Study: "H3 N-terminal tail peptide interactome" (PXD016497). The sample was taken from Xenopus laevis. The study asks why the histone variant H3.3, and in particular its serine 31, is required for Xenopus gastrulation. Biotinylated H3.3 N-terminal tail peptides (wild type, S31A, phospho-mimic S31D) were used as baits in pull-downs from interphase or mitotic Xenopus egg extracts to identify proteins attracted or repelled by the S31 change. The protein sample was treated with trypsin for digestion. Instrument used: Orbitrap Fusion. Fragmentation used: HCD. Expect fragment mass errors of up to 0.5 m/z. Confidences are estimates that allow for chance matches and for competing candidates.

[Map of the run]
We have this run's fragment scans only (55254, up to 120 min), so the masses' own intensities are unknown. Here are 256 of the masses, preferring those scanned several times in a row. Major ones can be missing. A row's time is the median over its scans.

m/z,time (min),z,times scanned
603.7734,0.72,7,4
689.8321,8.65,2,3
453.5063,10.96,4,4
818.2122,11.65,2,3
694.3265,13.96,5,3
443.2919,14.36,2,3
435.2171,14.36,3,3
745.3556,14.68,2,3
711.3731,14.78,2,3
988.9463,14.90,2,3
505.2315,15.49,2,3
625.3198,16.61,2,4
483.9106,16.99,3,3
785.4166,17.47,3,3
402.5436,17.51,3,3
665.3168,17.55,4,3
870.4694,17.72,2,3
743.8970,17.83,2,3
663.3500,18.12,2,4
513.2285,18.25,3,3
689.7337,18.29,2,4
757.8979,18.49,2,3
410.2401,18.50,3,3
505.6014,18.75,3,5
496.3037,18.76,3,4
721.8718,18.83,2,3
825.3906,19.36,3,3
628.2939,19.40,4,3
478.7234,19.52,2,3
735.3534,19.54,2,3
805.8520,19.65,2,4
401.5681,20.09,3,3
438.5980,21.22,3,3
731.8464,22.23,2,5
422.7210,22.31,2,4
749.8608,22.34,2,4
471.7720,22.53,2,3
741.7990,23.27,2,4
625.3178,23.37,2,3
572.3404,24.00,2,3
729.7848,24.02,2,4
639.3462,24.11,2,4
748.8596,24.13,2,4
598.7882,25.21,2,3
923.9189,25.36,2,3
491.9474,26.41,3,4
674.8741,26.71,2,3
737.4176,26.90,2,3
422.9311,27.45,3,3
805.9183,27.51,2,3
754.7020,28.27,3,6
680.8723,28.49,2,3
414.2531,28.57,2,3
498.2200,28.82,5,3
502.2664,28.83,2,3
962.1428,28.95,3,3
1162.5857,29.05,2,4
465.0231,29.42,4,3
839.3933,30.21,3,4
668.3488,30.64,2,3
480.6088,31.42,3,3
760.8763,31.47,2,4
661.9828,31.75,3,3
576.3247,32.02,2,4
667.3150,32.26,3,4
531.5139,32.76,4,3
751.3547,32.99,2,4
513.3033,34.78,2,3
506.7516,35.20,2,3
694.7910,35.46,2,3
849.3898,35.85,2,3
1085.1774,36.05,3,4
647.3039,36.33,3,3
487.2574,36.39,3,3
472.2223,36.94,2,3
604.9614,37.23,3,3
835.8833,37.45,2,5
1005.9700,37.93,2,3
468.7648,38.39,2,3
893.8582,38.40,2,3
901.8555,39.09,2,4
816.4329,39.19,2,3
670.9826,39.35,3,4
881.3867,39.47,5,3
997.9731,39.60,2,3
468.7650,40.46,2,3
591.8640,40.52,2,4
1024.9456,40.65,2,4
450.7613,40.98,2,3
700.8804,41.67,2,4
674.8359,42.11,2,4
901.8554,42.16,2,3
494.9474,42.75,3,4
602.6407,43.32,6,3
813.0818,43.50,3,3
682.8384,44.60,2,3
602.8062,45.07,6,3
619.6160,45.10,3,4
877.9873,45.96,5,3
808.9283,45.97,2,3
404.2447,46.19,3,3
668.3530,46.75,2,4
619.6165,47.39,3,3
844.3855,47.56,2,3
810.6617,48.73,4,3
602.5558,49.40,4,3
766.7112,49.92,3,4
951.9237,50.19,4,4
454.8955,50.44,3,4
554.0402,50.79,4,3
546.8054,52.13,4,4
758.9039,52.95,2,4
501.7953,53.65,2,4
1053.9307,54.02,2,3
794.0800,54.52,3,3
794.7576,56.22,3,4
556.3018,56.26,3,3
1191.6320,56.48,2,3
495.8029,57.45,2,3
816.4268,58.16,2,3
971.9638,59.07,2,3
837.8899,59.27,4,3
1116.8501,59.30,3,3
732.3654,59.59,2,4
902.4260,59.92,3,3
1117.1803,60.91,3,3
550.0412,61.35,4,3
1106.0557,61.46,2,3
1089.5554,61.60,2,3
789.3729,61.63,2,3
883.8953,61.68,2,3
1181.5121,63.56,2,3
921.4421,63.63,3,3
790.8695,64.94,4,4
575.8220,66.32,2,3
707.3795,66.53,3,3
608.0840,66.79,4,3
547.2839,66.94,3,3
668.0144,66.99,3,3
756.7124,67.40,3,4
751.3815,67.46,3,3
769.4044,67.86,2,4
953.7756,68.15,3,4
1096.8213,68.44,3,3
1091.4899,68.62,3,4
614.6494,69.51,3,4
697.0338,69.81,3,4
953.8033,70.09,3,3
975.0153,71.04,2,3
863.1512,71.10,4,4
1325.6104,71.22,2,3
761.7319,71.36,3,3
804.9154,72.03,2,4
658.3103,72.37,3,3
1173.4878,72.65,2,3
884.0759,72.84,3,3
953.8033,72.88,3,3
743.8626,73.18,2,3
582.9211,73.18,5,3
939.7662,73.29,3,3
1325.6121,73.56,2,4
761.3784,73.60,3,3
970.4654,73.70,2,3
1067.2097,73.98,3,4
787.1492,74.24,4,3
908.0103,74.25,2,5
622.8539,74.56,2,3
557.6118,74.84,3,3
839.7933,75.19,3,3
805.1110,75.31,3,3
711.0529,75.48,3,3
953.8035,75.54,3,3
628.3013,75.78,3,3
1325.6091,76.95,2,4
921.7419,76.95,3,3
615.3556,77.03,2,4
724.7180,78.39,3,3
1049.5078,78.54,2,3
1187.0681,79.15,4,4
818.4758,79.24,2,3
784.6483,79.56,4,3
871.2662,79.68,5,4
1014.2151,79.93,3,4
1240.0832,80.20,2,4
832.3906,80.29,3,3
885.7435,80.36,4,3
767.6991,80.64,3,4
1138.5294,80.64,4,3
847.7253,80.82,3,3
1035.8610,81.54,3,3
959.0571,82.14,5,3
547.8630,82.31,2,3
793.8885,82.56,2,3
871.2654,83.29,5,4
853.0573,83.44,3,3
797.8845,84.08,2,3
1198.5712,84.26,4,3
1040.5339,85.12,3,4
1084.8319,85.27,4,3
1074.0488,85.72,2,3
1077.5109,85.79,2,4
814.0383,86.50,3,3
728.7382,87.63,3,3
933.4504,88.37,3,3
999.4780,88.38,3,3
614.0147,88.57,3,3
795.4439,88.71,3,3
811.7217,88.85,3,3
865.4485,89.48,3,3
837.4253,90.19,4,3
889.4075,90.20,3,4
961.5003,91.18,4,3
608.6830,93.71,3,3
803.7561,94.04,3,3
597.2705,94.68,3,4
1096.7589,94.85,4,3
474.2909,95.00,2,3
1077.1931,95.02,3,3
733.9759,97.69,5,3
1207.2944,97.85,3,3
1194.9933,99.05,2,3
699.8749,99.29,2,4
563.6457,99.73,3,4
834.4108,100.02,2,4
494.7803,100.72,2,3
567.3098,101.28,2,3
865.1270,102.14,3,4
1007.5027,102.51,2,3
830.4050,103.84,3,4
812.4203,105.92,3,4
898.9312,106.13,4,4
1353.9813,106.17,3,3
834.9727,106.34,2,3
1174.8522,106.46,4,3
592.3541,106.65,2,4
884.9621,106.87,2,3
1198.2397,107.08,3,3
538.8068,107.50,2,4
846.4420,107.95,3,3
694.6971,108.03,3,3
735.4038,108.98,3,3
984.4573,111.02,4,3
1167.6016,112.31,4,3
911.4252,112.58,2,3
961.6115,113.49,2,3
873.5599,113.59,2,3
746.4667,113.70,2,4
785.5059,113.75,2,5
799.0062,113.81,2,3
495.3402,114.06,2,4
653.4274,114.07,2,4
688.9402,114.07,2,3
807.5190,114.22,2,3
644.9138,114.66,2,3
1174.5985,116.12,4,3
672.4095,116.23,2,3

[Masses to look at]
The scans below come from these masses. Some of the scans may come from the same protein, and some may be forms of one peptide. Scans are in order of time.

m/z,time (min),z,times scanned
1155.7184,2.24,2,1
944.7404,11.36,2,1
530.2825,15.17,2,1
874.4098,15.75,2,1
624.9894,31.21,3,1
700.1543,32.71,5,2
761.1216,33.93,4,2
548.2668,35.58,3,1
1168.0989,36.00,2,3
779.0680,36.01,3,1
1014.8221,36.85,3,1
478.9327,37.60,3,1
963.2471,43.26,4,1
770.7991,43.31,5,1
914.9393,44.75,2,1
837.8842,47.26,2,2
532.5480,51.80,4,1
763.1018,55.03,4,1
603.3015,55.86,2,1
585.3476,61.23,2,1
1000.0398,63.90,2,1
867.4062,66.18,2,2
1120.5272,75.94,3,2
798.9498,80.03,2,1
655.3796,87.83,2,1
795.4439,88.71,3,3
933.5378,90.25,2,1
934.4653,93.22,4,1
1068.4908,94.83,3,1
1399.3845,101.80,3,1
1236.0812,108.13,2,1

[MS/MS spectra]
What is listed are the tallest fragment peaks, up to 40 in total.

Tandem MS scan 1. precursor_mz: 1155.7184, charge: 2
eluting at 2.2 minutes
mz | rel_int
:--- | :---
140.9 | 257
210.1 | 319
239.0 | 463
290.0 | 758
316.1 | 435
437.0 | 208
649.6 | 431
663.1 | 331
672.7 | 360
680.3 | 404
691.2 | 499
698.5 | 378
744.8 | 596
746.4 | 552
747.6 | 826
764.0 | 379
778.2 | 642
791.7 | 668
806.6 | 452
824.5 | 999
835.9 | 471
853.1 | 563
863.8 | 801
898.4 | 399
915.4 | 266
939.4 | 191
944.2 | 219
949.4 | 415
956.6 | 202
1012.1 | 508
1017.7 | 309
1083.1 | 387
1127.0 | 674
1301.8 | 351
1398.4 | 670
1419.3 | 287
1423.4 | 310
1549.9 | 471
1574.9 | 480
Identified fragments: no ion series assigned
Likeliest peptide: unassigned

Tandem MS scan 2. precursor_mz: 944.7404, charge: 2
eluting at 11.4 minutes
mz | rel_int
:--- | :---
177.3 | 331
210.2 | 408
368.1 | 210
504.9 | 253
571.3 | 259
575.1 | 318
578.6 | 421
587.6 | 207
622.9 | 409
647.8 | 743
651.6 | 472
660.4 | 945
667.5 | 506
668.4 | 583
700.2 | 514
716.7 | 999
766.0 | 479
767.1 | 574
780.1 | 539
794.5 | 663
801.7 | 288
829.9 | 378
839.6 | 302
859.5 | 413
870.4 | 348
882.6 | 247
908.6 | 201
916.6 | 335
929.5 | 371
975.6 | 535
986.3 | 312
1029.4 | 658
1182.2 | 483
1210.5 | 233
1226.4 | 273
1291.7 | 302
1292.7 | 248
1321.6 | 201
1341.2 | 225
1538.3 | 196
Identified fragments: no ion series assigned
Likeliest peptide: no peptide assigned

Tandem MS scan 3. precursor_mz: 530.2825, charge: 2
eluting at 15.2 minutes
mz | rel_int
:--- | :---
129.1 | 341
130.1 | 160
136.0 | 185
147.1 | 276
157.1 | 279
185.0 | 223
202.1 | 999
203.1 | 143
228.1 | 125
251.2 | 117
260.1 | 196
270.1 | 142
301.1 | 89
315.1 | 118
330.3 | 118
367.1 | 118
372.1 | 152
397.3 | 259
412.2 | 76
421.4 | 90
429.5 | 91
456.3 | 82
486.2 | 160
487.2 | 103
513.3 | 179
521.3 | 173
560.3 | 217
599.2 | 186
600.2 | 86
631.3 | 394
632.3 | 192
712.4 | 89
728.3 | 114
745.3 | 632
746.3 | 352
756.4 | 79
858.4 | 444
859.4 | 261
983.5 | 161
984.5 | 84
Identified fragments: 147.1 = y1; 560.3 = y5; 631.3 = y6; 745.3 = y7; 315.1 = b2; 599.2 = b5; 129.1 = y1-H2O; 728.3 = y7-NH3; 412.2 = b3-NH3; 521.3 = prec-H2O++; 600.2 = b5 iso1; 632.3 = y6 iso1; 746.3 = y7 iso1
Likeliest peptide: QWNAVVQSK
Assignment confidence: secure, 98%
Other candidates: n/a

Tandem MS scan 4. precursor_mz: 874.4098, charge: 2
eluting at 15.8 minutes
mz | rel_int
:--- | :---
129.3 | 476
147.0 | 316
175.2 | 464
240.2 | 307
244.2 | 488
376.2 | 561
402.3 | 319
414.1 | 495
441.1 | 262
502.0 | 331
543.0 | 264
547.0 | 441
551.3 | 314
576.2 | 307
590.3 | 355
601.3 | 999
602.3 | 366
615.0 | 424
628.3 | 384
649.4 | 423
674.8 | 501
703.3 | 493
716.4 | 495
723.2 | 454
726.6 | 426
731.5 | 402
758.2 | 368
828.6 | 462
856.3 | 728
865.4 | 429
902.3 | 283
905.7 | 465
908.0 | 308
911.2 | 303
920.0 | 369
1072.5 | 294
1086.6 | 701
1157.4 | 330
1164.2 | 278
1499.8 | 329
Identified fragments: 175.2 = y1; 376.2 = y4; 601.3 = y7; 828.6 = y9; 1086.6 = y12; 1157.4 = y13; 1499.8 = y18; 402.3 = b5-H2O; 902.3 = b11-H2O; 865.4 = prec-H2O++; 602.3 = y7 iso1
Likeliest peptide: TFGGGGNAGSNLNPGAGGSR
Assignment confidence: probable, 90%
Other candidates: n/a

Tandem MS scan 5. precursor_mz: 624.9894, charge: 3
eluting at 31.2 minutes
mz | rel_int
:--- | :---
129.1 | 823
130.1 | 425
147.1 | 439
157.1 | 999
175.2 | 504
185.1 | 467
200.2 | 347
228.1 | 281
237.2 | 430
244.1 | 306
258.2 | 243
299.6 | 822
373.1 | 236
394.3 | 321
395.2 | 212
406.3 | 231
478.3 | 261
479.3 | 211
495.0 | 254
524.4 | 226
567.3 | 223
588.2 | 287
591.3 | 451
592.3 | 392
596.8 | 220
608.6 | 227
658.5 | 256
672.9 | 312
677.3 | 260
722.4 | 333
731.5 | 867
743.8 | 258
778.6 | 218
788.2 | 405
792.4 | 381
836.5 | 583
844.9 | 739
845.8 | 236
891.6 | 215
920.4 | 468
Identified fragments: 175.2 = y1; 677.3 = y5; 792.4 = y6; 920.4 = y7; 731.5 = y12++; 788.2 = y13++; 844.9 = y14++; 185.1 = b2; 157.1 = a2 or y1-H2O
Likeliest peptide: ALNLEQNGIKDYNQPR
Assignment confidence: secure, 99%
Other candidates: n/a

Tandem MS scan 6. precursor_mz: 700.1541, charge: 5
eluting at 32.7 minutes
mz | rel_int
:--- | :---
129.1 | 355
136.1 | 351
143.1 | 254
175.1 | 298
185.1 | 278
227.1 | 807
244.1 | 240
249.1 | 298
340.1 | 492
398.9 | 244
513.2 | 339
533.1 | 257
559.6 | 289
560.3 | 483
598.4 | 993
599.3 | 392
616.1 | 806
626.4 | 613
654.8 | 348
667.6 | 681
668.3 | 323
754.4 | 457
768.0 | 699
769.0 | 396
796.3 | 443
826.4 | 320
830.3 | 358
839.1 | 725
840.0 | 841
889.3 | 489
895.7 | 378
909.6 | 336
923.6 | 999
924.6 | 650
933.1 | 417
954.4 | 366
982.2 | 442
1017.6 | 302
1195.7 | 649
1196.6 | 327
Identified fragments: 513.2 = y5; 626.4 = y6; 826.4 = y8; 954.4 = y9; 1195.7 = y12; 598.4 = y12++; 889.3 = b16++; 982.2 = b18++; 129.1 = y1-H2O; 143.1 = a2; 768.0 = y15++ or b21+++; 1196.6 = y12 iso1
Likeliest peptide: AVVGKQEHQREN[Deamidated]GQDVSVPELPSGQTVIGHDGK
Assignment confidence: uncertain, 60%
Other candidates: AVVGKQEHQ[Deamidated]RENGQDVSVPELPSGQTVIGHDGK - outside chance, 10%; AVVGKQEHQRENGQ[Deamidated]DVSVPELPSGQTVIGHDGK - outside chance, 10%; AVVGKQ[Deamidated]EHQRENGQDVSVPELPSGQTVIGHDGK - outside chance, 10%

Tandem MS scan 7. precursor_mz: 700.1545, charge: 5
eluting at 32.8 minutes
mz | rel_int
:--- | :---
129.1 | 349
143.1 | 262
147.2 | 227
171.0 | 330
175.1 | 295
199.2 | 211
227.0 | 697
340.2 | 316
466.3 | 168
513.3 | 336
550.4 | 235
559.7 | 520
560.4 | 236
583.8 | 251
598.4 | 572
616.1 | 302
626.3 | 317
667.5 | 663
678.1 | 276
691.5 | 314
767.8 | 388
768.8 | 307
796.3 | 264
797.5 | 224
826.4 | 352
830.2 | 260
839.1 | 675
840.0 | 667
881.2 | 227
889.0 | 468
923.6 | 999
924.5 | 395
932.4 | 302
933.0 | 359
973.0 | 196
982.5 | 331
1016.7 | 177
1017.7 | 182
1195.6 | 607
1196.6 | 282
Identified fragments: 147.2 = y1; 513.3 = y5; 626.3 = y6; 826.4 = y8; 1195.6 = y12; 598.4 = y12++; 171.0 = b2; 889.0 = b16++; 932.4 = b17++; 982.5 = b18++; 129.1 = y1-H2O; 973.0 = b18-H2O++; 143.1 = a2; 1196.6 = y12 iso1
Likeliest peptide: AVVGKQEHQREN[Deamidated]GQDVSVPELPSGQTVIGHDGK
Assignment confidence: uncertain, 60%
Other candidates: AVVGKQEHQ[Deamidated]RENGQDVSVPELPSGQTVIGHDGK - outside chance, 10%; AVVGKQEHQRENGQ[Deamidated]DVSVPELPSGQTVIGHDGK - outside chance, 10%; AVVGKQ[Deamidated]EHQRENGQDVSVPELPSGQTVIGHDGK - outside chance, 5%

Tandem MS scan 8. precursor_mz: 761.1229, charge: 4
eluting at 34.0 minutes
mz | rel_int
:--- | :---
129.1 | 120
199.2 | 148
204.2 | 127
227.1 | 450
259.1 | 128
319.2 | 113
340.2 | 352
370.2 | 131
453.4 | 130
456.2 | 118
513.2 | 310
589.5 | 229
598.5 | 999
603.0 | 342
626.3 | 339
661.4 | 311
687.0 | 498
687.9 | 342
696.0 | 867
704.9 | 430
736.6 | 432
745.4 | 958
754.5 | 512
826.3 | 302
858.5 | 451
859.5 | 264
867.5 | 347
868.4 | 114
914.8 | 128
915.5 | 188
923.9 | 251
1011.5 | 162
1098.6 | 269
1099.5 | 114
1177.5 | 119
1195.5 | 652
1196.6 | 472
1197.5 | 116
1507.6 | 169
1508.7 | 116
Identified fragments: 204.2 = y2; 319.2 = y3; 456.2 = y4; 513.2 = y5; 626.3 = y6; 826.3 = y8; 1011.5 = y10; 1098.6 = y11; 1195.5 = y12; 598.5 = y12++; 745.4 = y22+++; 340.2 = b5++; 661.4 = b11++; 704.9 = b12++; 1507.6 = b13; 754.5 = b13++; 867.5 = b15++; 923.9 = b16++; 129.1 = y1-H2O; 1177.5 = y12-H2O; 858.5 = b15-H2O++; 914.8 = b16-H2O++; 1099.5 = y11 iso1; 1196.6 = y12 iso1; 1508.7 = b13 iso1
Likeliest peptide: QEHQRENGQDVSVPELPSGQTVIGHDGK
Assignment confidence: secure, 99%
Other candidates: n/a

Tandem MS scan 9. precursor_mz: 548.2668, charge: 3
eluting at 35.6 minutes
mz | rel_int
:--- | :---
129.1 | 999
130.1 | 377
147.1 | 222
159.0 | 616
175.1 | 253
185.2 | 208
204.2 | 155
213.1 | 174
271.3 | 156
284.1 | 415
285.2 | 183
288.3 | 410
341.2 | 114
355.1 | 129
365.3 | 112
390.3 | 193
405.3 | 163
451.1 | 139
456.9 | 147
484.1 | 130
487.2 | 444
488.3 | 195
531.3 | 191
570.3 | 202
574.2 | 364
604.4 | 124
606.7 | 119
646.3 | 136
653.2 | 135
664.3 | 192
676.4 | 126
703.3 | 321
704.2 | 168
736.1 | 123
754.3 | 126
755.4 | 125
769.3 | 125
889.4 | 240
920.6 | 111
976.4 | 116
Identified fragments: 147.1 = y1; 204.2 = y2; 390.3 = y3; 487.2 = y4; 574.2 = y5; 703.3 = y6; 889.4 = y7; 976.4 = y8; 570.3 = b6; 754.3 = b8; 129.1 = y1-H2O; 488.3 = y4 iso1; 704.2 = y6 iso1
Likeliest peptide: ASKPGEPSWESPWGK
Assignment confidence: secure, 99%
Other candidates: n/a

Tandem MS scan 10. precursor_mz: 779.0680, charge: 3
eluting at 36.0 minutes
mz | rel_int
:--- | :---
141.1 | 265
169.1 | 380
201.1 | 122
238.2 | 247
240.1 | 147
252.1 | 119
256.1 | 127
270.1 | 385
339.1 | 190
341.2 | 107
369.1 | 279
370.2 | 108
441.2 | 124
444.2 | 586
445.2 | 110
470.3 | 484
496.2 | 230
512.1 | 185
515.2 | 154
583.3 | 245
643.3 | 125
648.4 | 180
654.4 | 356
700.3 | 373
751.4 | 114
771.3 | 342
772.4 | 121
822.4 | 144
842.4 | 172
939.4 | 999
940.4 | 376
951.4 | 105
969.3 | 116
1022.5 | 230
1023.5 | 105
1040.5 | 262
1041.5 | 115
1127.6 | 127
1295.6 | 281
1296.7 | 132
Identified fragments: 444.2 = y4; 515.2 = y5; 643.3 = y7; 700.3 = y8; 771.3 = y9; 842.4 = y10; 939.4 = y11; 470.3 = y11++; 1127.6 = y13; 201.1 = b2; 969.3 = b12; 270.1 = b3-H2O; 369.1 = b4-H2O; 951.4 = b12-H2O; 648.4 = y15++ or b16++; 1022.5 = b13-H2O or y12-H2O; 1040.5 = y12 or b13; 1295.6 = y15 or b16; 445.2 = y4 iso1; 772.4 = y9 iso1; 940.4 = y11 iso1
Likeliest peptide: LSSVPSGGAAAAAPASTPAAGGAAPAEK
Assignment confidence: probable, 90%
Other candidates: n/a

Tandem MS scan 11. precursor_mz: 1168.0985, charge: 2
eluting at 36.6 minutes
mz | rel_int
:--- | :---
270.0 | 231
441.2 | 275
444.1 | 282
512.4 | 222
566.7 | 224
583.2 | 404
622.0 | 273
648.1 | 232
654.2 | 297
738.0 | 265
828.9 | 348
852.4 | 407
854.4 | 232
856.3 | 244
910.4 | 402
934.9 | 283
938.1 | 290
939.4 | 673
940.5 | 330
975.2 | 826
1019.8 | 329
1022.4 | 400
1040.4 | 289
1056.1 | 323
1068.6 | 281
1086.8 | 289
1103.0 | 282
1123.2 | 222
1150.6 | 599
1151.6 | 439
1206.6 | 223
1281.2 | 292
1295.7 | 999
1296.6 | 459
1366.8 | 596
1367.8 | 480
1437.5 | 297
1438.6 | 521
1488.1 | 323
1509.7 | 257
Identified fragments: 444.1 = y4; 939.4 = y11; 1295.7 = y15; 1366.8 = y16; 1437.5 = y17; 854.4 = y21++; 975.2 = y24++; 270.0 = b3-H2O; 1022.4 = b13-H2O; 1040.4 = y12 or b13; 940.5 = y11 iso1; 1296.6 = y15 iso1; 1367.8 = y16 iso1
Likeliest peptide: LSSVPSGGAAAAAPASTPAAGGAAPAEK
Assignment confidence: probable, 90%
Other candidates: n/a

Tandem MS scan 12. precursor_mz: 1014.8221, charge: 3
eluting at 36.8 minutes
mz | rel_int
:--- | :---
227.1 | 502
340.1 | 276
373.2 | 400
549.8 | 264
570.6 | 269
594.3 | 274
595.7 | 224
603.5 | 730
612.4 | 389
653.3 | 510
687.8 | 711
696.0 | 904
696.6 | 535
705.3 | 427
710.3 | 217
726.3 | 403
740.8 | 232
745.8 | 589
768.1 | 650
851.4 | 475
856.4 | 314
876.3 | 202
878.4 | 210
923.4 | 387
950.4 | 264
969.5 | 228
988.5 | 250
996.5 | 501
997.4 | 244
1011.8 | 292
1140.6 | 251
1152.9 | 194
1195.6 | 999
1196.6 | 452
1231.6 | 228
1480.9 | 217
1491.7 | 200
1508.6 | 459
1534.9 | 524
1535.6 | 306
Against scan 8, the neutral mass is about 0.98 Da heavier. Shared peaks include that scan's b5++, b12++, y10, y12 and y22+++.
Identified fragments: 1011.8 = y10; 549.8 = y11++; 1195.6 = y12; 1534.9 = y15; 768.1 = y15++; 745.8 = y22+++; 340.1 = b5++; 923.4 = b7; 612.4 = b10++; 705.3 = b12++; 1508.6 = b13; 1491.7 = b13-NH3; 1196.6 = y12 iso1
Likeliest peptide: QEHQREN[Deamidated]GQDVSVPELPSGQTVIGHDGK
Assignment confidence: favoured, 75%
Other candidates: Q[Deamidated]EHQRENGQDVSVPELPSGQTVIGHDGK - outside chance, 5%

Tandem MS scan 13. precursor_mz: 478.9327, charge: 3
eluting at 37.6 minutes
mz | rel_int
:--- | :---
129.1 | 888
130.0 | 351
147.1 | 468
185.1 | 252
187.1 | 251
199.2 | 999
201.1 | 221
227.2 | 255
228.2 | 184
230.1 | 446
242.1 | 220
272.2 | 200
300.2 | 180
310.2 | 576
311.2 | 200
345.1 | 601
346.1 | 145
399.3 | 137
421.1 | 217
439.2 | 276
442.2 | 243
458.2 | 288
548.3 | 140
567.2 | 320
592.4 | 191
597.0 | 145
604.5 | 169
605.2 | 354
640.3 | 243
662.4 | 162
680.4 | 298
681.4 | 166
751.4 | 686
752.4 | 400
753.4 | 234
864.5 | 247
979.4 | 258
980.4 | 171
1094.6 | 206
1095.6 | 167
Identified fragments: 147.1 = y1; 310.2 = y2; 439.2 = y3; 567.2 = y4; 680.4 = y5; 751.4 = y6; 864.5 = y7; 979.4 = y8; 1094.6 = y9; 605.2 = y10++; 227.2 = b2; 129.1 = y1-H2O; 421.1 = y3-H2O; 662.4 = y5-H2O; 199.2 = a2; 681.4 = y5 iso1; 752.4 = y6 iso1; 980.4 = y8 iso1; 1095.6 = y9 iso1
Likeliest peptide: ILNDDIALKEYK
Assignment confidence: secure, 99%
Other candidates: n/a

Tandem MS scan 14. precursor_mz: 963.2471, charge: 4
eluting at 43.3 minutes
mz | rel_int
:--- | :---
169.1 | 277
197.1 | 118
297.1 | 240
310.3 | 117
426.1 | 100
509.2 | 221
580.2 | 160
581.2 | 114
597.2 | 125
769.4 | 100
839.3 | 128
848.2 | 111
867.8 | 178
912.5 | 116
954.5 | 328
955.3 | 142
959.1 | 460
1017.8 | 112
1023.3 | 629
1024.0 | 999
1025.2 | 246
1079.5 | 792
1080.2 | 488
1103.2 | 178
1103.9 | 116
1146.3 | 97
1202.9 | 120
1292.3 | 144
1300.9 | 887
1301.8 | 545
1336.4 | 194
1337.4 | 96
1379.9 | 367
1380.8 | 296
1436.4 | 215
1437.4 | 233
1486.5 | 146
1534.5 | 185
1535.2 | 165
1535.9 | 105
Identified fragments: 839.3 = y9; 954.5 = y10; 912.5 = y19++; 1146.3 = y23++; 1300.9 = y26++; 867.8 = y26+++; 1336.4 = y27++; 1379.9 = y28++; 1436.4 = y29++; 1534.5 = y31++; 1023.3 = y31+++; 1079.5 = y33+++; 1103.2 = y34+++; 1080.2 = y22-H2O++; 169.1 = b2-NH3; 297.1 = b3-NH3; 426.1 = b4-NH3; 597.2 = b6-H2O; 1202.9 = y24++ or b24-H2O++; 959.1 = prec-H2O++++; 955.3 = y10 iso1
Likeliest peptide: QGQETAPAPVLSAPVLNKPKKPLGSGNTDDSFAGGSEGK
Assignment confidence: probable, 90%
Other candidates: n/a

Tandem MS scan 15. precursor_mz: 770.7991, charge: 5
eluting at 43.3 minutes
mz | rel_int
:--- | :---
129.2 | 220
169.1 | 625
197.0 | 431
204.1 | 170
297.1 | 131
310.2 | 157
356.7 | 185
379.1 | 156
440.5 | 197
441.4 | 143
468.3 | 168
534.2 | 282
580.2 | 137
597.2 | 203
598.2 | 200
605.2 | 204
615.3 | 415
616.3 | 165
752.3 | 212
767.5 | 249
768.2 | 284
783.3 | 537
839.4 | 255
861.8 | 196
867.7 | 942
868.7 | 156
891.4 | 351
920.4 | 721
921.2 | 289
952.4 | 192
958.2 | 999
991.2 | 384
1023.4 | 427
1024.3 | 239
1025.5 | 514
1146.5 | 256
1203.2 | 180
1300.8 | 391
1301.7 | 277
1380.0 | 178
The same neutral mass as scan 14, in a different charge state and at about the same time. Shared peaks include scan 14's y9, y23++, y26++, y26+++, y28++ and y31+++.
Identified fragments: 204.1 = y2; 534.2 = y6; 605.2 = y7; 752.3 = y8; 839.4 = y9; 1025.5 = y21++; 1146.5 = y23++; 1300.8 = y26++; 867.7 = y26+++; 891.4 = y27+++; 1380.0 = y28++; 920.4 = y28+++; 958.2 = y29+++; 991.2 = y30+++; 1023.4 = y31+++; 615.3 = b6; 356.7 = b7++; 783.3 = b8; 129.2 = y1-H2O; 169.1 = b2-NH3; 297.1 = b3-NH3; 597.2 = b6-H2O; 767.5 = prec-H2O^5; 616.3 = b6 iso1
Likeliest peptide: QGQETAPAPVLSAPVLNKPKKPLGSGNTDDSFAGGSEGK
Assignment confidence: probable, 90%
Other candidates: n/a

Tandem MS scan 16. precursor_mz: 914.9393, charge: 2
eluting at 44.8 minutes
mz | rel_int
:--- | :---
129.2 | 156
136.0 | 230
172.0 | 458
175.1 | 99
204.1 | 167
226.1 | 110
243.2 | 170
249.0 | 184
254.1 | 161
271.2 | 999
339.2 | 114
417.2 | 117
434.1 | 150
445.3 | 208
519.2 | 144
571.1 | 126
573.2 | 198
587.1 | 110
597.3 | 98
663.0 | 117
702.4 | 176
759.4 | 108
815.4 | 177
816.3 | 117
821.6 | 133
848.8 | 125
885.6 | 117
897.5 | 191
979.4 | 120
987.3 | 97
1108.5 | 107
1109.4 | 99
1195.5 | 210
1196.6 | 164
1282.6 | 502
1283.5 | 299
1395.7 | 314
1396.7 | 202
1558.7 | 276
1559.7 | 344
Identified fragments: 204.1 = y2; 445.3 = y4; 573.2 = y5; 702.4 = y6; 979.4 = y8; 1108.5 = y9; 1195.5 = y10; 1282.6 = y11; 1395.7 = y12; 1558.7 = y13; 172.0 = b2; 271.2 = b3; 434.1 = b4; 254.1 = b3-NH3; 417.2 = b4-NH3; 243.2 = a3; 519.2 = a5; 136.0 = immonium Y; 1196.6 = y10 iso1; 1283.5 = y11 iso1; 1396.7 = y12 iso1
Likeliest peptide: NGVYLSSENYEQLQGK
Assignment confidence: secure, 99%
Other candidates: n/a

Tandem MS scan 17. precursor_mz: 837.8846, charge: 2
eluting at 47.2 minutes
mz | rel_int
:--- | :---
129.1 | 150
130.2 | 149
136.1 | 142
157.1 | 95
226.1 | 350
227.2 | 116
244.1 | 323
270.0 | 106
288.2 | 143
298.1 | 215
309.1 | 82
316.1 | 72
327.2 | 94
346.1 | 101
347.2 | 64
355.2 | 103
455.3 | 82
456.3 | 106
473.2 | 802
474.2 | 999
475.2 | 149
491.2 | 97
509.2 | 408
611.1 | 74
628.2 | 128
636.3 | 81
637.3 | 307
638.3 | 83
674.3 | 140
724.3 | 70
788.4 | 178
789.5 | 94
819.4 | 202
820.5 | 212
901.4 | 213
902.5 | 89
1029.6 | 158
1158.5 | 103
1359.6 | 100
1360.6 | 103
Identified fragments: 244.1 = y2; 674.3 = y6; 788.4 = y7; 901.4 = y8; 1029.6 = y9; 1158.5 = y10; 637.3 = y11++; 1359.6 = y12; 316.1 = b2; 129.1 = y1-H2O; 226.1 = y2-H2O; 455.3 = y4-NH3; 298.1 = b2-H2O; 628.2 = b5-H2O; 288.2 = a2; 789.5 = y7 iso1; 902.5 = y8 iso1; 1360.6 = y12 iso1
Likeliest peptide: EWSNEQLNSDDLPK
Assignment confidence: secure, 99%
Other candidates: n/a

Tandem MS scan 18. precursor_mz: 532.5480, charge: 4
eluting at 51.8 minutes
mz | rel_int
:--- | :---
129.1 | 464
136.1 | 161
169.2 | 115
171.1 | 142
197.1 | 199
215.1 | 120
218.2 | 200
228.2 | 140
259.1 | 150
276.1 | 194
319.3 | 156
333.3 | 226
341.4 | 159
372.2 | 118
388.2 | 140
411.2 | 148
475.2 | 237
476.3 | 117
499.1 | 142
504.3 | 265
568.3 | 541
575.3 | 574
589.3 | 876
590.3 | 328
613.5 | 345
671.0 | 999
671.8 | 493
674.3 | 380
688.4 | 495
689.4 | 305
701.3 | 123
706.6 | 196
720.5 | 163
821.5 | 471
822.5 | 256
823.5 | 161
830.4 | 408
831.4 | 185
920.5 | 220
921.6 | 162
Identified fragments: 218.2 = y2; 388.2 = y4; 475.2 = y5; 589.3 = y6; 688.4 = y7; 228.2 = b2; 341.4 = b3; 171.1 = b3++; 333.3 = b10+++; 613.5 = b12++; 671.0 = b13++; 720.5 = b14++; 129.1 = y1-H2O; 590.3 = y6 iso1
Likeliest peptide: KVIGELGGKDLDDVVNSGLAK
Assignment confidence: secure, 99%
Other candidates: n/a

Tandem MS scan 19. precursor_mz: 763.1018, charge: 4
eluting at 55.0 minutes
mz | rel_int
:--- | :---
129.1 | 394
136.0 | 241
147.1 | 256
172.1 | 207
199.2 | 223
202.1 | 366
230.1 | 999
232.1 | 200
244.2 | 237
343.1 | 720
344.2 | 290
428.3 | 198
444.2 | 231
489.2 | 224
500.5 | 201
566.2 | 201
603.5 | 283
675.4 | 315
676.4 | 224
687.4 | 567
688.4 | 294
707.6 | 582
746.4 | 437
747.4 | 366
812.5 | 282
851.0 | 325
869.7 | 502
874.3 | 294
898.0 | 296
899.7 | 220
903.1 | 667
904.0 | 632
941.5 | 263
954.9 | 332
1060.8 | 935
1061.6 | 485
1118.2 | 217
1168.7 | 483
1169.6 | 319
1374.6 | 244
Identified fragments: 232.1 = y2; 489.2 = y4; 675.4 = y5; 746.4 = y6; 874.3 = y7; 603.5 = y10++; 687.4 = y12++; 954.9 = y16++; 1060.8 = y18++; 707.6 = y18+++; 1118.2 = y19++; 1168.7 = y20++; 869.7 = y23+++; 903.1 = y24+++; 230.1 = b2; 343.1 = b3; 444.2 = b4; 202.1 = a2; 172.1 = b3++ or y3-H2O++; 812.5 = y14++ or y21+++; 136.0 = immonium Y
Likeliest peptide: NDITGNVTDPDHFSYPAETTQAWKEGR
Assignment confidence: secure, 99%
Other candidates: n/a

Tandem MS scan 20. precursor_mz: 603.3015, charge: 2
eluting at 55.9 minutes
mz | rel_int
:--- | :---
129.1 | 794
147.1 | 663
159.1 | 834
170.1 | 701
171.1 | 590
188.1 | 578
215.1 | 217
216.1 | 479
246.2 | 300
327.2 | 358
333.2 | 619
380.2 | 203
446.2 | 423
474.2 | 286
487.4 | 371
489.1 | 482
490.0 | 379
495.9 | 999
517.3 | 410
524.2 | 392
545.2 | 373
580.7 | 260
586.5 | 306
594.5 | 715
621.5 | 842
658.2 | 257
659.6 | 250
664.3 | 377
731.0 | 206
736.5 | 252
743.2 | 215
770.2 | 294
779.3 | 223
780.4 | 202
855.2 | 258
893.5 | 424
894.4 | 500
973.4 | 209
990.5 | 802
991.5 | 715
Identified fragments: 147.1 = y1; 333.2 = y2; 446.2 = y3; 517.3 = y4; 664.3 = y5; 779.3 = y6; 893.5 = y7; 990.5 = y8; 495.9 = y8++; 216.1 = b2; 129.1 = y1-H2O; 973.4 = y8-NH3; 524.2 = b5-H2O; 743.2 = b7-NH3; 188.1 = a2; 594.5 = prec-H2O++; 159.1 = immonium W
Likeliest peptide: QSPNDFALWK
Assignment confidence: secure, 99%
Other candidates: n/a

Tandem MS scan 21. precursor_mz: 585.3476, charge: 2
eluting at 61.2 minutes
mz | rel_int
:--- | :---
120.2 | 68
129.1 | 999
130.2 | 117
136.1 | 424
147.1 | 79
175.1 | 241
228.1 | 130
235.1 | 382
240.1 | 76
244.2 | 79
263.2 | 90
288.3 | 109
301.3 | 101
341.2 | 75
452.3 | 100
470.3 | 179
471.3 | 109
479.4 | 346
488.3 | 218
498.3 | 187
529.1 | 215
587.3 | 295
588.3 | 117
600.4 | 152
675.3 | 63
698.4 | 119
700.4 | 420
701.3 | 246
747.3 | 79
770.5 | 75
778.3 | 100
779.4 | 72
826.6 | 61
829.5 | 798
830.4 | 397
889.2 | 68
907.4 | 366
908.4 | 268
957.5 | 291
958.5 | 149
Identified fragments: 175.1 = y1; 488.3 = y4; 587.3 = y5; 700.4 = y6; 829.5 = y7; 957.5 = y8; 479.4 = y8++; 529.1 = y9++; 341.2 = b3; 470.3 = b4; 498.3 = b9++; 452.3 = b4-H2O; 588.3 = y5 iso1; 701.3 = y6 iso1; 830.4 = y7 iso1; 958.5 = y8 iso1
Likeliest peptide: [Acetyl]-AVKELVALER
Assignment confidence: secure, 99%
Other candidates: n/a

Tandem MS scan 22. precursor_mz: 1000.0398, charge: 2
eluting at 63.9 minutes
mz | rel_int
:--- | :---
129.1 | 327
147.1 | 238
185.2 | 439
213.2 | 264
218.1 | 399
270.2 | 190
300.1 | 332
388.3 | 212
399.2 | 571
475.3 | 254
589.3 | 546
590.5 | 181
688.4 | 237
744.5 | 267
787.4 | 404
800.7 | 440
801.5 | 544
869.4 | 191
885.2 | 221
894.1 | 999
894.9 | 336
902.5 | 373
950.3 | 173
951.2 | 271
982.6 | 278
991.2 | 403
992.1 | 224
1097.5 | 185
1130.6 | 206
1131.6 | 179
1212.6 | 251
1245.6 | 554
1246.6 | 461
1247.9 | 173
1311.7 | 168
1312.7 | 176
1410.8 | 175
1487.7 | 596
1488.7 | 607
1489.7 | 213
Compared with scan 18, this peptide measures about 128.10 Da lighter. Shared peaks include that scan's y2, y4, y5, y6 and y7. Shifted by that mass: scan 18's b3 to 213.2 (b2 here).
Identified fragments: 147.1 = y1; 218.1 = y2; 388.3 = y4; 475.3 = y5; 589.3 = y6; 688.4 = y7; 787.4 = y8; 902.5 = y9; 1130.6 = y11; 1245.6 = y12; 1487.7 = y15; 744.5 = y15++; 800.7 = y16++; 894.1 = y18++; 213.2 = b2; 270.2 = b3; 399.2 = b4; 869.4 = b9; 982.6 = b10; 1097.5 = b11; 1212.6 = b12; 1311.7 = b13; 1410.8 = b14; 129.1 = y1-H2O; 885.2 = y18-H2O++; 185.2 = a2; 991.2 = prec-H2O++; 590.5 = y6 iso1; 1131.6 = y11 iso1; 1246.6 = y12 iso1; 1488.7 = y15 iso1
Likeliest peptide: VIGELGGKDLDDVVNSGLAK
Assignment confidence: secure, 99%
Other candidates: n/a

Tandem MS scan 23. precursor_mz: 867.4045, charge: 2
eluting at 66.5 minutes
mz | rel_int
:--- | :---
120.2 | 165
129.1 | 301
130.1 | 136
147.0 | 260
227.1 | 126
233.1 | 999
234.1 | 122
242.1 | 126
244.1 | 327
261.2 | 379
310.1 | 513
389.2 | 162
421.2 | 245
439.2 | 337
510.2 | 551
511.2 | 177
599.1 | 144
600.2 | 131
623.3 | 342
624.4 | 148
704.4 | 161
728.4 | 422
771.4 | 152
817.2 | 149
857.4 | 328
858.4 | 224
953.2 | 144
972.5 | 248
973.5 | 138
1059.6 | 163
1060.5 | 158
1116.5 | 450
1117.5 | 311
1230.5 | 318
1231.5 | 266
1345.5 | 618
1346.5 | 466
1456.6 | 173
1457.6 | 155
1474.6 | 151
Identified fragments: 147.0 = y1; 310.1 = y2; 439.2 = y3; 510.2 = y4; 623.3 = y5; 857.4 = y7; 972.5 = y8; 1059.6 = y9; 1116.5 = y10; 1230.5 = y11; 1345.5 = y12; 261.2 = b2; 389.2 = b3; 129.1 = y1-H2O; 421.2 = y3-H2O; 1456.6 = y13-NH3; 728.4 = y13-H2O++; 233.1 = a2; 511.2 = y4 iso1; 624.4 = y5 iso1; 973.5 = y8 iso1; 1117.5 = y10 iso1; 1231.5 = y11 iso1; 1346.5 = y12 iso1; 1457.6 = y13-NH3 iso1
Likeliest peptide: FLQDNGSDSFLAEYK
Assignment confidence: secure, 99%
Other candidates: n/a

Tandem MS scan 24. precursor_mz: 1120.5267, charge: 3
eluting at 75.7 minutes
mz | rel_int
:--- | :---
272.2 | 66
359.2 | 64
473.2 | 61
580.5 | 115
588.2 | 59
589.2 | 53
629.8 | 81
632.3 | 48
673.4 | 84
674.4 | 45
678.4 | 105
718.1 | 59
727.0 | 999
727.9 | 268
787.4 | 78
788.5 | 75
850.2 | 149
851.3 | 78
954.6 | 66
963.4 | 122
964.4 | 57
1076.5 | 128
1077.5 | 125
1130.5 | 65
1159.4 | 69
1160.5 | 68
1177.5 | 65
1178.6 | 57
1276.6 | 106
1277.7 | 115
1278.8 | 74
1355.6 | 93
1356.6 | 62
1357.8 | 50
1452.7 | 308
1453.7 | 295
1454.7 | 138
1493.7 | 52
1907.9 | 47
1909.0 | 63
Identified fragments: 359.2 = y3; 673.4 = y6; 787.4 = y7; 1130.5 = y10; 1355.6 = y12; 678.4 = y12++; 1452.7 = y13; 727.0 = y13++; 588.2 = b5; 850.2 = b7; 963.4 = b8; 1076.5 = b9; 1177.5 = b10; 1276.6 = b11; 1907.9 = b17; 954.6 = b17++; 1159.4 = b10-H2O; 580.5 = b10-H2O++; 629.8 = y11++ or b11-H2O++; 674.4 = y6 iso1; 851.3 = b7 iso1; 964.4 = b8 iso1; 1178.6 = b10 iso1; 1356.6 = y12 iso1; 1453.7 = y13 iso1; 1909.0 = b17 iso1
Likeliest peptide: RDNSDFDLLTVSETANEPPQDEVNSLNSPR
Assignment confidence: secure, 99%
Other candidates: n/a

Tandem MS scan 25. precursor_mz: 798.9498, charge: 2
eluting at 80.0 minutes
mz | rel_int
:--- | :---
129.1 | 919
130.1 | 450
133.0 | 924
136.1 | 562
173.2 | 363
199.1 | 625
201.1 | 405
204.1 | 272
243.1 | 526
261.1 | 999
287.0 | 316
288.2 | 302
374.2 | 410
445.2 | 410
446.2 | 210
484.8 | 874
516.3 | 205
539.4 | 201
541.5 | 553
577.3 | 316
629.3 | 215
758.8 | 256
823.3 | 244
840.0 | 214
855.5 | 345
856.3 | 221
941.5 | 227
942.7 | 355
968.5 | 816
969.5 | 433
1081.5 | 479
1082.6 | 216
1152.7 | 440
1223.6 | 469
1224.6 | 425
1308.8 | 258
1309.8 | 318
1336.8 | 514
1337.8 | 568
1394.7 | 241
Identified fragments: 204.1 = y2; 261.1 = y3; 374.2 = y4; 445.2 = y5; 516.3 = y6; 629.3 = y7; 1309.8 = y13; 855.5 = b7; 968.5 = b8; 484.8 = b8++; 1081.5 = b9; 541.5 = b9++; 1152.7 = b10; 1223.6 = b11; 1336.8 = b12; 129.1 = y1-H2O; 243.1 = y3-H2O; 1308.8 = a12; 136.1 = immonium Y; 856.3 = b7 iso1; 969.5 = b8 iso1; 1082.6 = b9 iso1; 1224.6 = b11 iso1
Likeliest peptide: MRYVAAYLLAALGGK
Assignment confidence: secure, 99%
Other candidates: n/a

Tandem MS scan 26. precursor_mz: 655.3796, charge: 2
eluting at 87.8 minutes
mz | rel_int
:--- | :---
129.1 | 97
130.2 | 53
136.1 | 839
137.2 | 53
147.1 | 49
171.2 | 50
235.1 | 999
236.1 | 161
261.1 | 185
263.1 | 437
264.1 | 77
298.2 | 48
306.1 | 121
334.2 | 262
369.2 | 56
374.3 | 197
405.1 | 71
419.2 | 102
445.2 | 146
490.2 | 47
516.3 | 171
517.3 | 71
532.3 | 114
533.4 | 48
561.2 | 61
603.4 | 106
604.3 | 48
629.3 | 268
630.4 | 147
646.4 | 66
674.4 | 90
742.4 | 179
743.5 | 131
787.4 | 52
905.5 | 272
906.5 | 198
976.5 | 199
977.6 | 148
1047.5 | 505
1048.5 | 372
Relative to scan 25, this peptide measures about 287.14 Da lighter. The peaks in common include that scan's y3, y4, y5, y6 and y7.
Identified fragments: 147.1 = y1; 261.1 = y3; 374.3 = y4; 445.2 = y5; 516.3 = y6; 629.3 = y7; 742.4 = y8; 905.5 = y9; 976.5 = y10; 1047.5 = y11; 263.1 = b2; 334.2 = b3; 405.1 = b4; 129.1 = y1-H2O; 235.1 = a2; 306.1 = a3; 646.4 = prec-H2O++; 517.3 = y6 iso1; 906.5 = y9 iso1; 977.6 = y10 iso1; 1048.5 = y11 iso1
Likeliest peptide: YVAAYLLAALGGK
Assignment confidence: secure, 99%
Other candidates: n/a

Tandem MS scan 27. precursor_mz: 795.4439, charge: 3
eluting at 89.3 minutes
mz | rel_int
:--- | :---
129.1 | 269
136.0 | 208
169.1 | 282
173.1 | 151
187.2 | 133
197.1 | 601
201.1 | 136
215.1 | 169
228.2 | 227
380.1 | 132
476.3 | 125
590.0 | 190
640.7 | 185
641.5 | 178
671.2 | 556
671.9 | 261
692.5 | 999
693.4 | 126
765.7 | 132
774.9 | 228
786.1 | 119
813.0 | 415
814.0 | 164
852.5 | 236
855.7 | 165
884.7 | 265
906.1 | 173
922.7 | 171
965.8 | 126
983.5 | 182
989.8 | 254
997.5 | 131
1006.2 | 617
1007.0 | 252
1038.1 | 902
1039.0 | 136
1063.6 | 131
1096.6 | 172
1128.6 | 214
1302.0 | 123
Identified fragments: no ion series assigned
Likeliest peptide: no reliable match

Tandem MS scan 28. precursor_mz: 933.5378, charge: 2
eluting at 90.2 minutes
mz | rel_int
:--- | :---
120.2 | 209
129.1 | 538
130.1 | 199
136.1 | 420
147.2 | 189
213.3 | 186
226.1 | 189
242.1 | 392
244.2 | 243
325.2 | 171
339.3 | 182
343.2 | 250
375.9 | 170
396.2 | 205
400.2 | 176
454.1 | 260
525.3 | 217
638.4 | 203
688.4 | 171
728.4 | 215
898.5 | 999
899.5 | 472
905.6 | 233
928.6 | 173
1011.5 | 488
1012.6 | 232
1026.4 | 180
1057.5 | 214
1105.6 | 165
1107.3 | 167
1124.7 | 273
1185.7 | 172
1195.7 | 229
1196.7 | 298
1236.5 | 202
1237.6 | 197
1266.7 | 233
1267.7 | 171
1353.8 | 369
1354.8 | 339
Identified fragments: 147.2 = y1; 688.4 = y6; 898.5 = y8; 1011.5 = y9; 1124.7 = y10; 1195.7 = y11; 1266.7 = y12; 1353.8 = y13; 242.1 = b2; 343.2 = b3; 129.1 = y1-H2O; 325.2 = b3-H2O; 396.2 = b4-H2O; 899.5 = y8 iso1; 1012.6 = y9 iso1; 1267.7 = y12 iso1; 1354.8 = y13 iso1
Likeliest peptide: IQTAVSAALLPLQDALNK
Assignment confidence: secure, 99%
Other candidates: n/a

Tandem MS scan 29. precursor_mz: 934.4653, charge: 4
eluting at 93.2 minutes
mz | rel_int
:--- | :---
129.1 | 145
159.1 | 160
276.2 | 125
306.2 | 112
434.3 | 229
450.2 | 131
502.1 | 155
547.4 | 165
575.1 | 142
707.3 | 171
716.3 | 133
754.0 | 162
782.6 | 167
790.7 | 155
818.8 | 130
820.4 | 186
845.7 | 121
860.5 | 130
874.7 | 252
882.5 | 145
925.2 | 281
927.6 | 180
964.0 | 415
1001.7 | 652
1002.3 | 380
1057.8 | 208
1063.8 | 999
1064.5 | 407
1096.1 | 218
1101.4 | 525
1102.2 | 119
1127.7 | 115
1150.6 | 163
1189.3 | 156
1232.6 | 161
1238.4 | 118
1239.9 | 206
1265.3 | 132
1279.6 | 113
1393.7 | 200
Identified fragments: 450.2 = y4; 707.3 = y6; 820.4 = y7; 1393.7 = y12; 754.0 = y13++; 782.6 = y14++; 882.5 = y24+++; 964.0 = y26+++; 1001.7 = y27+++; 1063.8 = y28+++; 1101.4 = y29+++; 306.2 = b3; 434.3 = b4; 547.4 = b5; 716.3 = b6-NH3; 1096.1 = y20++ or b29+++
Likeliest peptide: TGFQLWLDENRPSILSENAGLDESEIIKEGMSR
Assignment confidence: secure, 99%
Other candidates: n/a

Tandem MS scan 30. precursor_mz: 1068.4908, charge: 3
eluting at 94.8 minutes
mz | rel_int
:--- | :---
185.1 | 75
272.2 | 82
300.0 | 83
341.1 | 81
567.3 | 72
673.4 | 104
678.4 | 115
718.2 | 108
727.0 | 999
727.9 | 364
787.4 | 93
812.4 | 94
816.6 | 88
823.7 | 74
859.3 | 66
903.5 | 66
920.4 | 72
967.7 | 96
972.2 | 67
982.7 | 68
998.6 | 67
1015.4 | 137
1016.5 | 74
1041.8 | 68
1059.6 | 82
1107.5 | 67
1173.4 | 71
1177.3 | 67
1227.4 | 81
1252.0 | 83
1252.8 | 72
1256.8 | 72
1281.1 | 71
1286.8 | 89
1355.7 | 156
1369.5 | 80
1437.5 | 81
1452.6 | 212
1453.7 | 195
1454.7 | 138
Compared with scan 24, the neutral mass is about 156.11 Da lighter. Shared peaks include that scan's y6, y7, y12, y12++, y13 and y13++. Shifted by that mass: scan 24's b9 to 920.4 (b8 here).
Identified fragments: 272.2 = y2; 673.4 = y6; 787.4 = y7; 1015.4 = y9; 1355.7 = y12; 678.4 = y12++; 1452.6 = y13; 727.0 = y13++; 920.4 = b8; 1437.5 = b13; 341.1 = y3-H2O; 998.6 = y9-NH3; 300.0 = b3-NH3; 903.5 = b8-NH3; 1016.5 = y9 iso1; 1453.7 = y13 iso1
Likeliest peptide: DNSDFDLLTVSETANEPPQDEVNSLNSPR
Assignment confidence: probable, 90%
Other candidates: n/a

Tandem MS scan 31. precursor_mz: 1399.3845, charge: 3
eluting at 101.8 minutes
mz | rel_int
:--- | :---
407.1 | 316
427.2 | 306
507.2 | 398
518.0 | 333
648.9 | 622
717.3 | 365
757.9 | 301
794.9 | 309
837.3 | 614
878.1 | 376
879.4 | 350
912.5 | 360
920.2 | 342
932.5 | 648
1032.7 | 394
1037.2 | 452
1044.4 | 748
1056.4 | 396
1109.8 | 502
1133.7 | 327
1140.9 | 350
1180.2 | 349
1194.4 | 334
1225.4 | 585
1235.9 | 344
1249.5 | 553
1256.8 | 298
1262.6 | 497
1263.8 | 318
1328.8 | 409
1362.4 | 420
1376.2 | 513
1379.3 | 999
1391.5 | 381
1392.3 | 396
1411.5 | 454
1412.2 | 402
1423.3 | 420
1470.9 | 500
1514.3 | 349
Identified fragments: 1411.5 = y27++; 1256.8 = y36-NH3+++ or y36-H2O+++
Likeliest peptide: QNAPIPLPVPFSLPTVPTPAAPTSEPSTTTAPEEEKPEEK selected as M+1
Assignment confidence: uncertain, 60%
Other candidates: n/a

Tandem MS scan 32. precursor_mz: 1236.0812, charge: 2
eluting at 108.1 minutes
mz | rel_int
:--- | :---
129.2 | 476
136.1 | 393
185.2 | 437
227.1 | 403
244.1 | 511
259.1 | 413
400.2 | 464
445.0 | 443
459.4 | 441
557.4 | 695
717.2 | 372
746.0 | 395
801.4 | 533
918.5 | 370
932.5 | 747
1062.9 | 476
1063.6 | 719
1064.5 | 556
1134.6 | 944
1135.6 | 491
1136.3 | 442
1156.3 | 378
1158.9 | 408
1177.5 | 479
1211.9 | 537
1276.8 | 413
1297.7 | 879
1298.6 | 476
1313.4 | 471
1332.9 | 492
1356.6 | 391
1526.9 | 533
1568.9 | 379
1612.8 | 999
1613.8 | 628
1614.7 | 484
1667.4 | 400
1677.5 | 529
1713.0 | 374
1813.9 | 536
Identified fragments: 557.4 = y5; 932.5 = y8; 1063.6 = y9; 1134.6 = y10; 1297.7 = y11; 1612.8 = y14; 259.1 = b3; 185.2 = b2-NH3; 136.1 = immonium Y; 1064.5 = y9 iso1; 1135.6 = y10 iso1; 1298.6 = y11 iso1; 1613.8 = y14 iso1
Likeliest peptide: SNGWDVTVSDLYAMNFNPVVSR
Assignment confidence: probable, 90%
Other candidates: n/a

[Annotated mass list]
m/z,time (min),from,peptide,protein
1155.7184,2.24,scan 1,not assigned,-
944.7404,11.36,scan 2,not assigned,-
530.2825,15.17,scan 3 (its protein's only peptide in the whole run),QWNAVVQSK,Uncharacterized protein (A0A974DD06) (rests on one peptide)
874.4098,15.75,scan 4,TFGGGGNAGSNLNPGAGGSR,tdrd3
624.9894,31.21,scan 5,ALNLEQNGIKDYNQPR,tdrd3
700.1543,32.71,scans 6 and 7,AVVGKQEHQREN[Deamidated]GQDVSVPELPSGQTVIGHDGK (site uncertain),Apoptosis regulatory protein Siva (A0A974H8M9)
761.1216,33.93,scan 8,QEHQRENGQDVSVPELPSGQTVIGHDGK,Apoptosis regulatory protein Siva (A0A974H8M9)
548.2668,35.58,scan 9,ASKPGEPSWESPWGK,cars1
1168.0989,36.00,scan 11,LSSVPSGGAAAAAPASTPAAGGAAPAEK,rplp2l.S
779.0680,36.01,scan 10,LSSVPSGGAAAAAPASTPAAGGAAPAEK,rplp2l.S
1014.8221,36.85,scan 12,QEHQREN[Deamidated]GQDVSVPELPSGQTVIGHDGK (uncertain),"Apoptosis regulatory protein Siva (A0A974H8M9), if the peptide is right"
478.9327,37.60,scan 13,ILNDDIALKEYK,rad23b.L
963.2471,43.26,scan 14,QGQETAPAPVLSAPVLNKPKKPLGSGNTDDSFAGGSEGK,mapre1.S
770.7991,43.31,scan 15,QGQETAPAPVLSAPVLNKPKKPLGSGNTDDSFAGGSEGK,mapre1.S
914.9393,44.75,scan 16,NGVYLSSENYEQLQGK,kif11-b
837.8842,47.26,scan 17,EWSNEQLNSDDLPK,fkbp3.L
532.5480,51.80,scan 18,KVIGELGGKDLDDVVNSGLAK,rplp2l.S
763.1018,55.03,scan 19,NDITGNVTDPDHFSYPAETTQAWKEGR,nqo1.L
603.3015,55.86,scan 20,QSPNDFALWK,cars1
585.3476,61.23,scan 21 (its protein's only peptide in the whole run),[Acetyl]-AVKELVALER,Eukaryotic translation elongation factor 1 epsilon-1 (A0A974HFV6) (rests on one peptide)
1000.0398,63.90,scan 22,VIGELGGKDLDDVVNSGLAK,rplp2l.S
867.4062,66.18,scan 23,FLQDNGSDSFLAEYK,fkbp3.L
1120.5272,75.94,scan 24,RDNSDFDLLTVSETANEPPQDEVNSLNSPR,eif3d
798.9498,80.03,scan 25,MRYVAAYLLAALGGK,rplp2l.S
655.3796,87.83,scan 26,YVAAYLLAALGGK,rplp2l.S
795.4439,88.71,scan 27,not assigned,-
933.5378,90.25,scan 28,IQTAVSAALLPLQDALNK,cars1
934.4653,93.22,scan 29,TGFQLWLDENRPSILSENAGLDESEIIKEGMSR,wdhd1
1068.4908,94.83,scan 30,DNSDFDLLTVSETANEPPQDEVNSLNSPR,eif3d
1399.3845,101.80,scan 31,QNAPIPLPVPFSLPTVPTPAAPTSEPSTTTAPEEEKPEEK selected as M+1 (uncertain),"rad23b.L, if the peptide is right"
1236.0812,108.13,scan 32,SNGWDVTVSDLYAMNFNPVVSR,nqo1.L

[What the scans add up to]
- Scans 4 and 5: 2 peptides of Tudor domain-containing protein 3 (tdrd3, Q6NRP6). These scans cover residues 149-168 and 302-317 of its 650 residues.
- Scans 6, 7 and 8: 2 peptides of Apoptosis regulatory protein Siva (XELAEV_18039747mg, A0A974H8M9). These scans cover residues 52-84 of its 174 residues. Scan 12 may belong here too.
- Scans 9, 20 and 28: 3 peptides of Cysteine--tRNA ligase, cytoplasmic (cars1, Q7ZWR2). These scans cover residues 154-171 and 314-338 of its 747 residues.
- Scans 10, 11, 18, 22, 25 and 26: 5 peptides of Large ribosomal subunit protein P2 (rplp2l.S, A4FVF5). These scans cover residues 1-15 and 41-89 of its 111 residues.
- Scans 17 and 23: 2 peptides of peptidylprolyl isomerase (fkbp3.L, Q3B8M1). These scans cover residues 10-23 and 29-43 of its 225 residues.
- Scans 19 and 32: 2 peptides of NAD(P)H dehydrogenase [quinone] 1 (nqo1.L, A0A8J0UYD8). These scans cover residues 36-84 of its 281 residues.
- Scans 24 and 30: 2 peptides of Eukaryotic translation initiation factor 3 subunit D (eif3d, Q7ZTM9). These scans cover residues 284-313 of its 550 residues.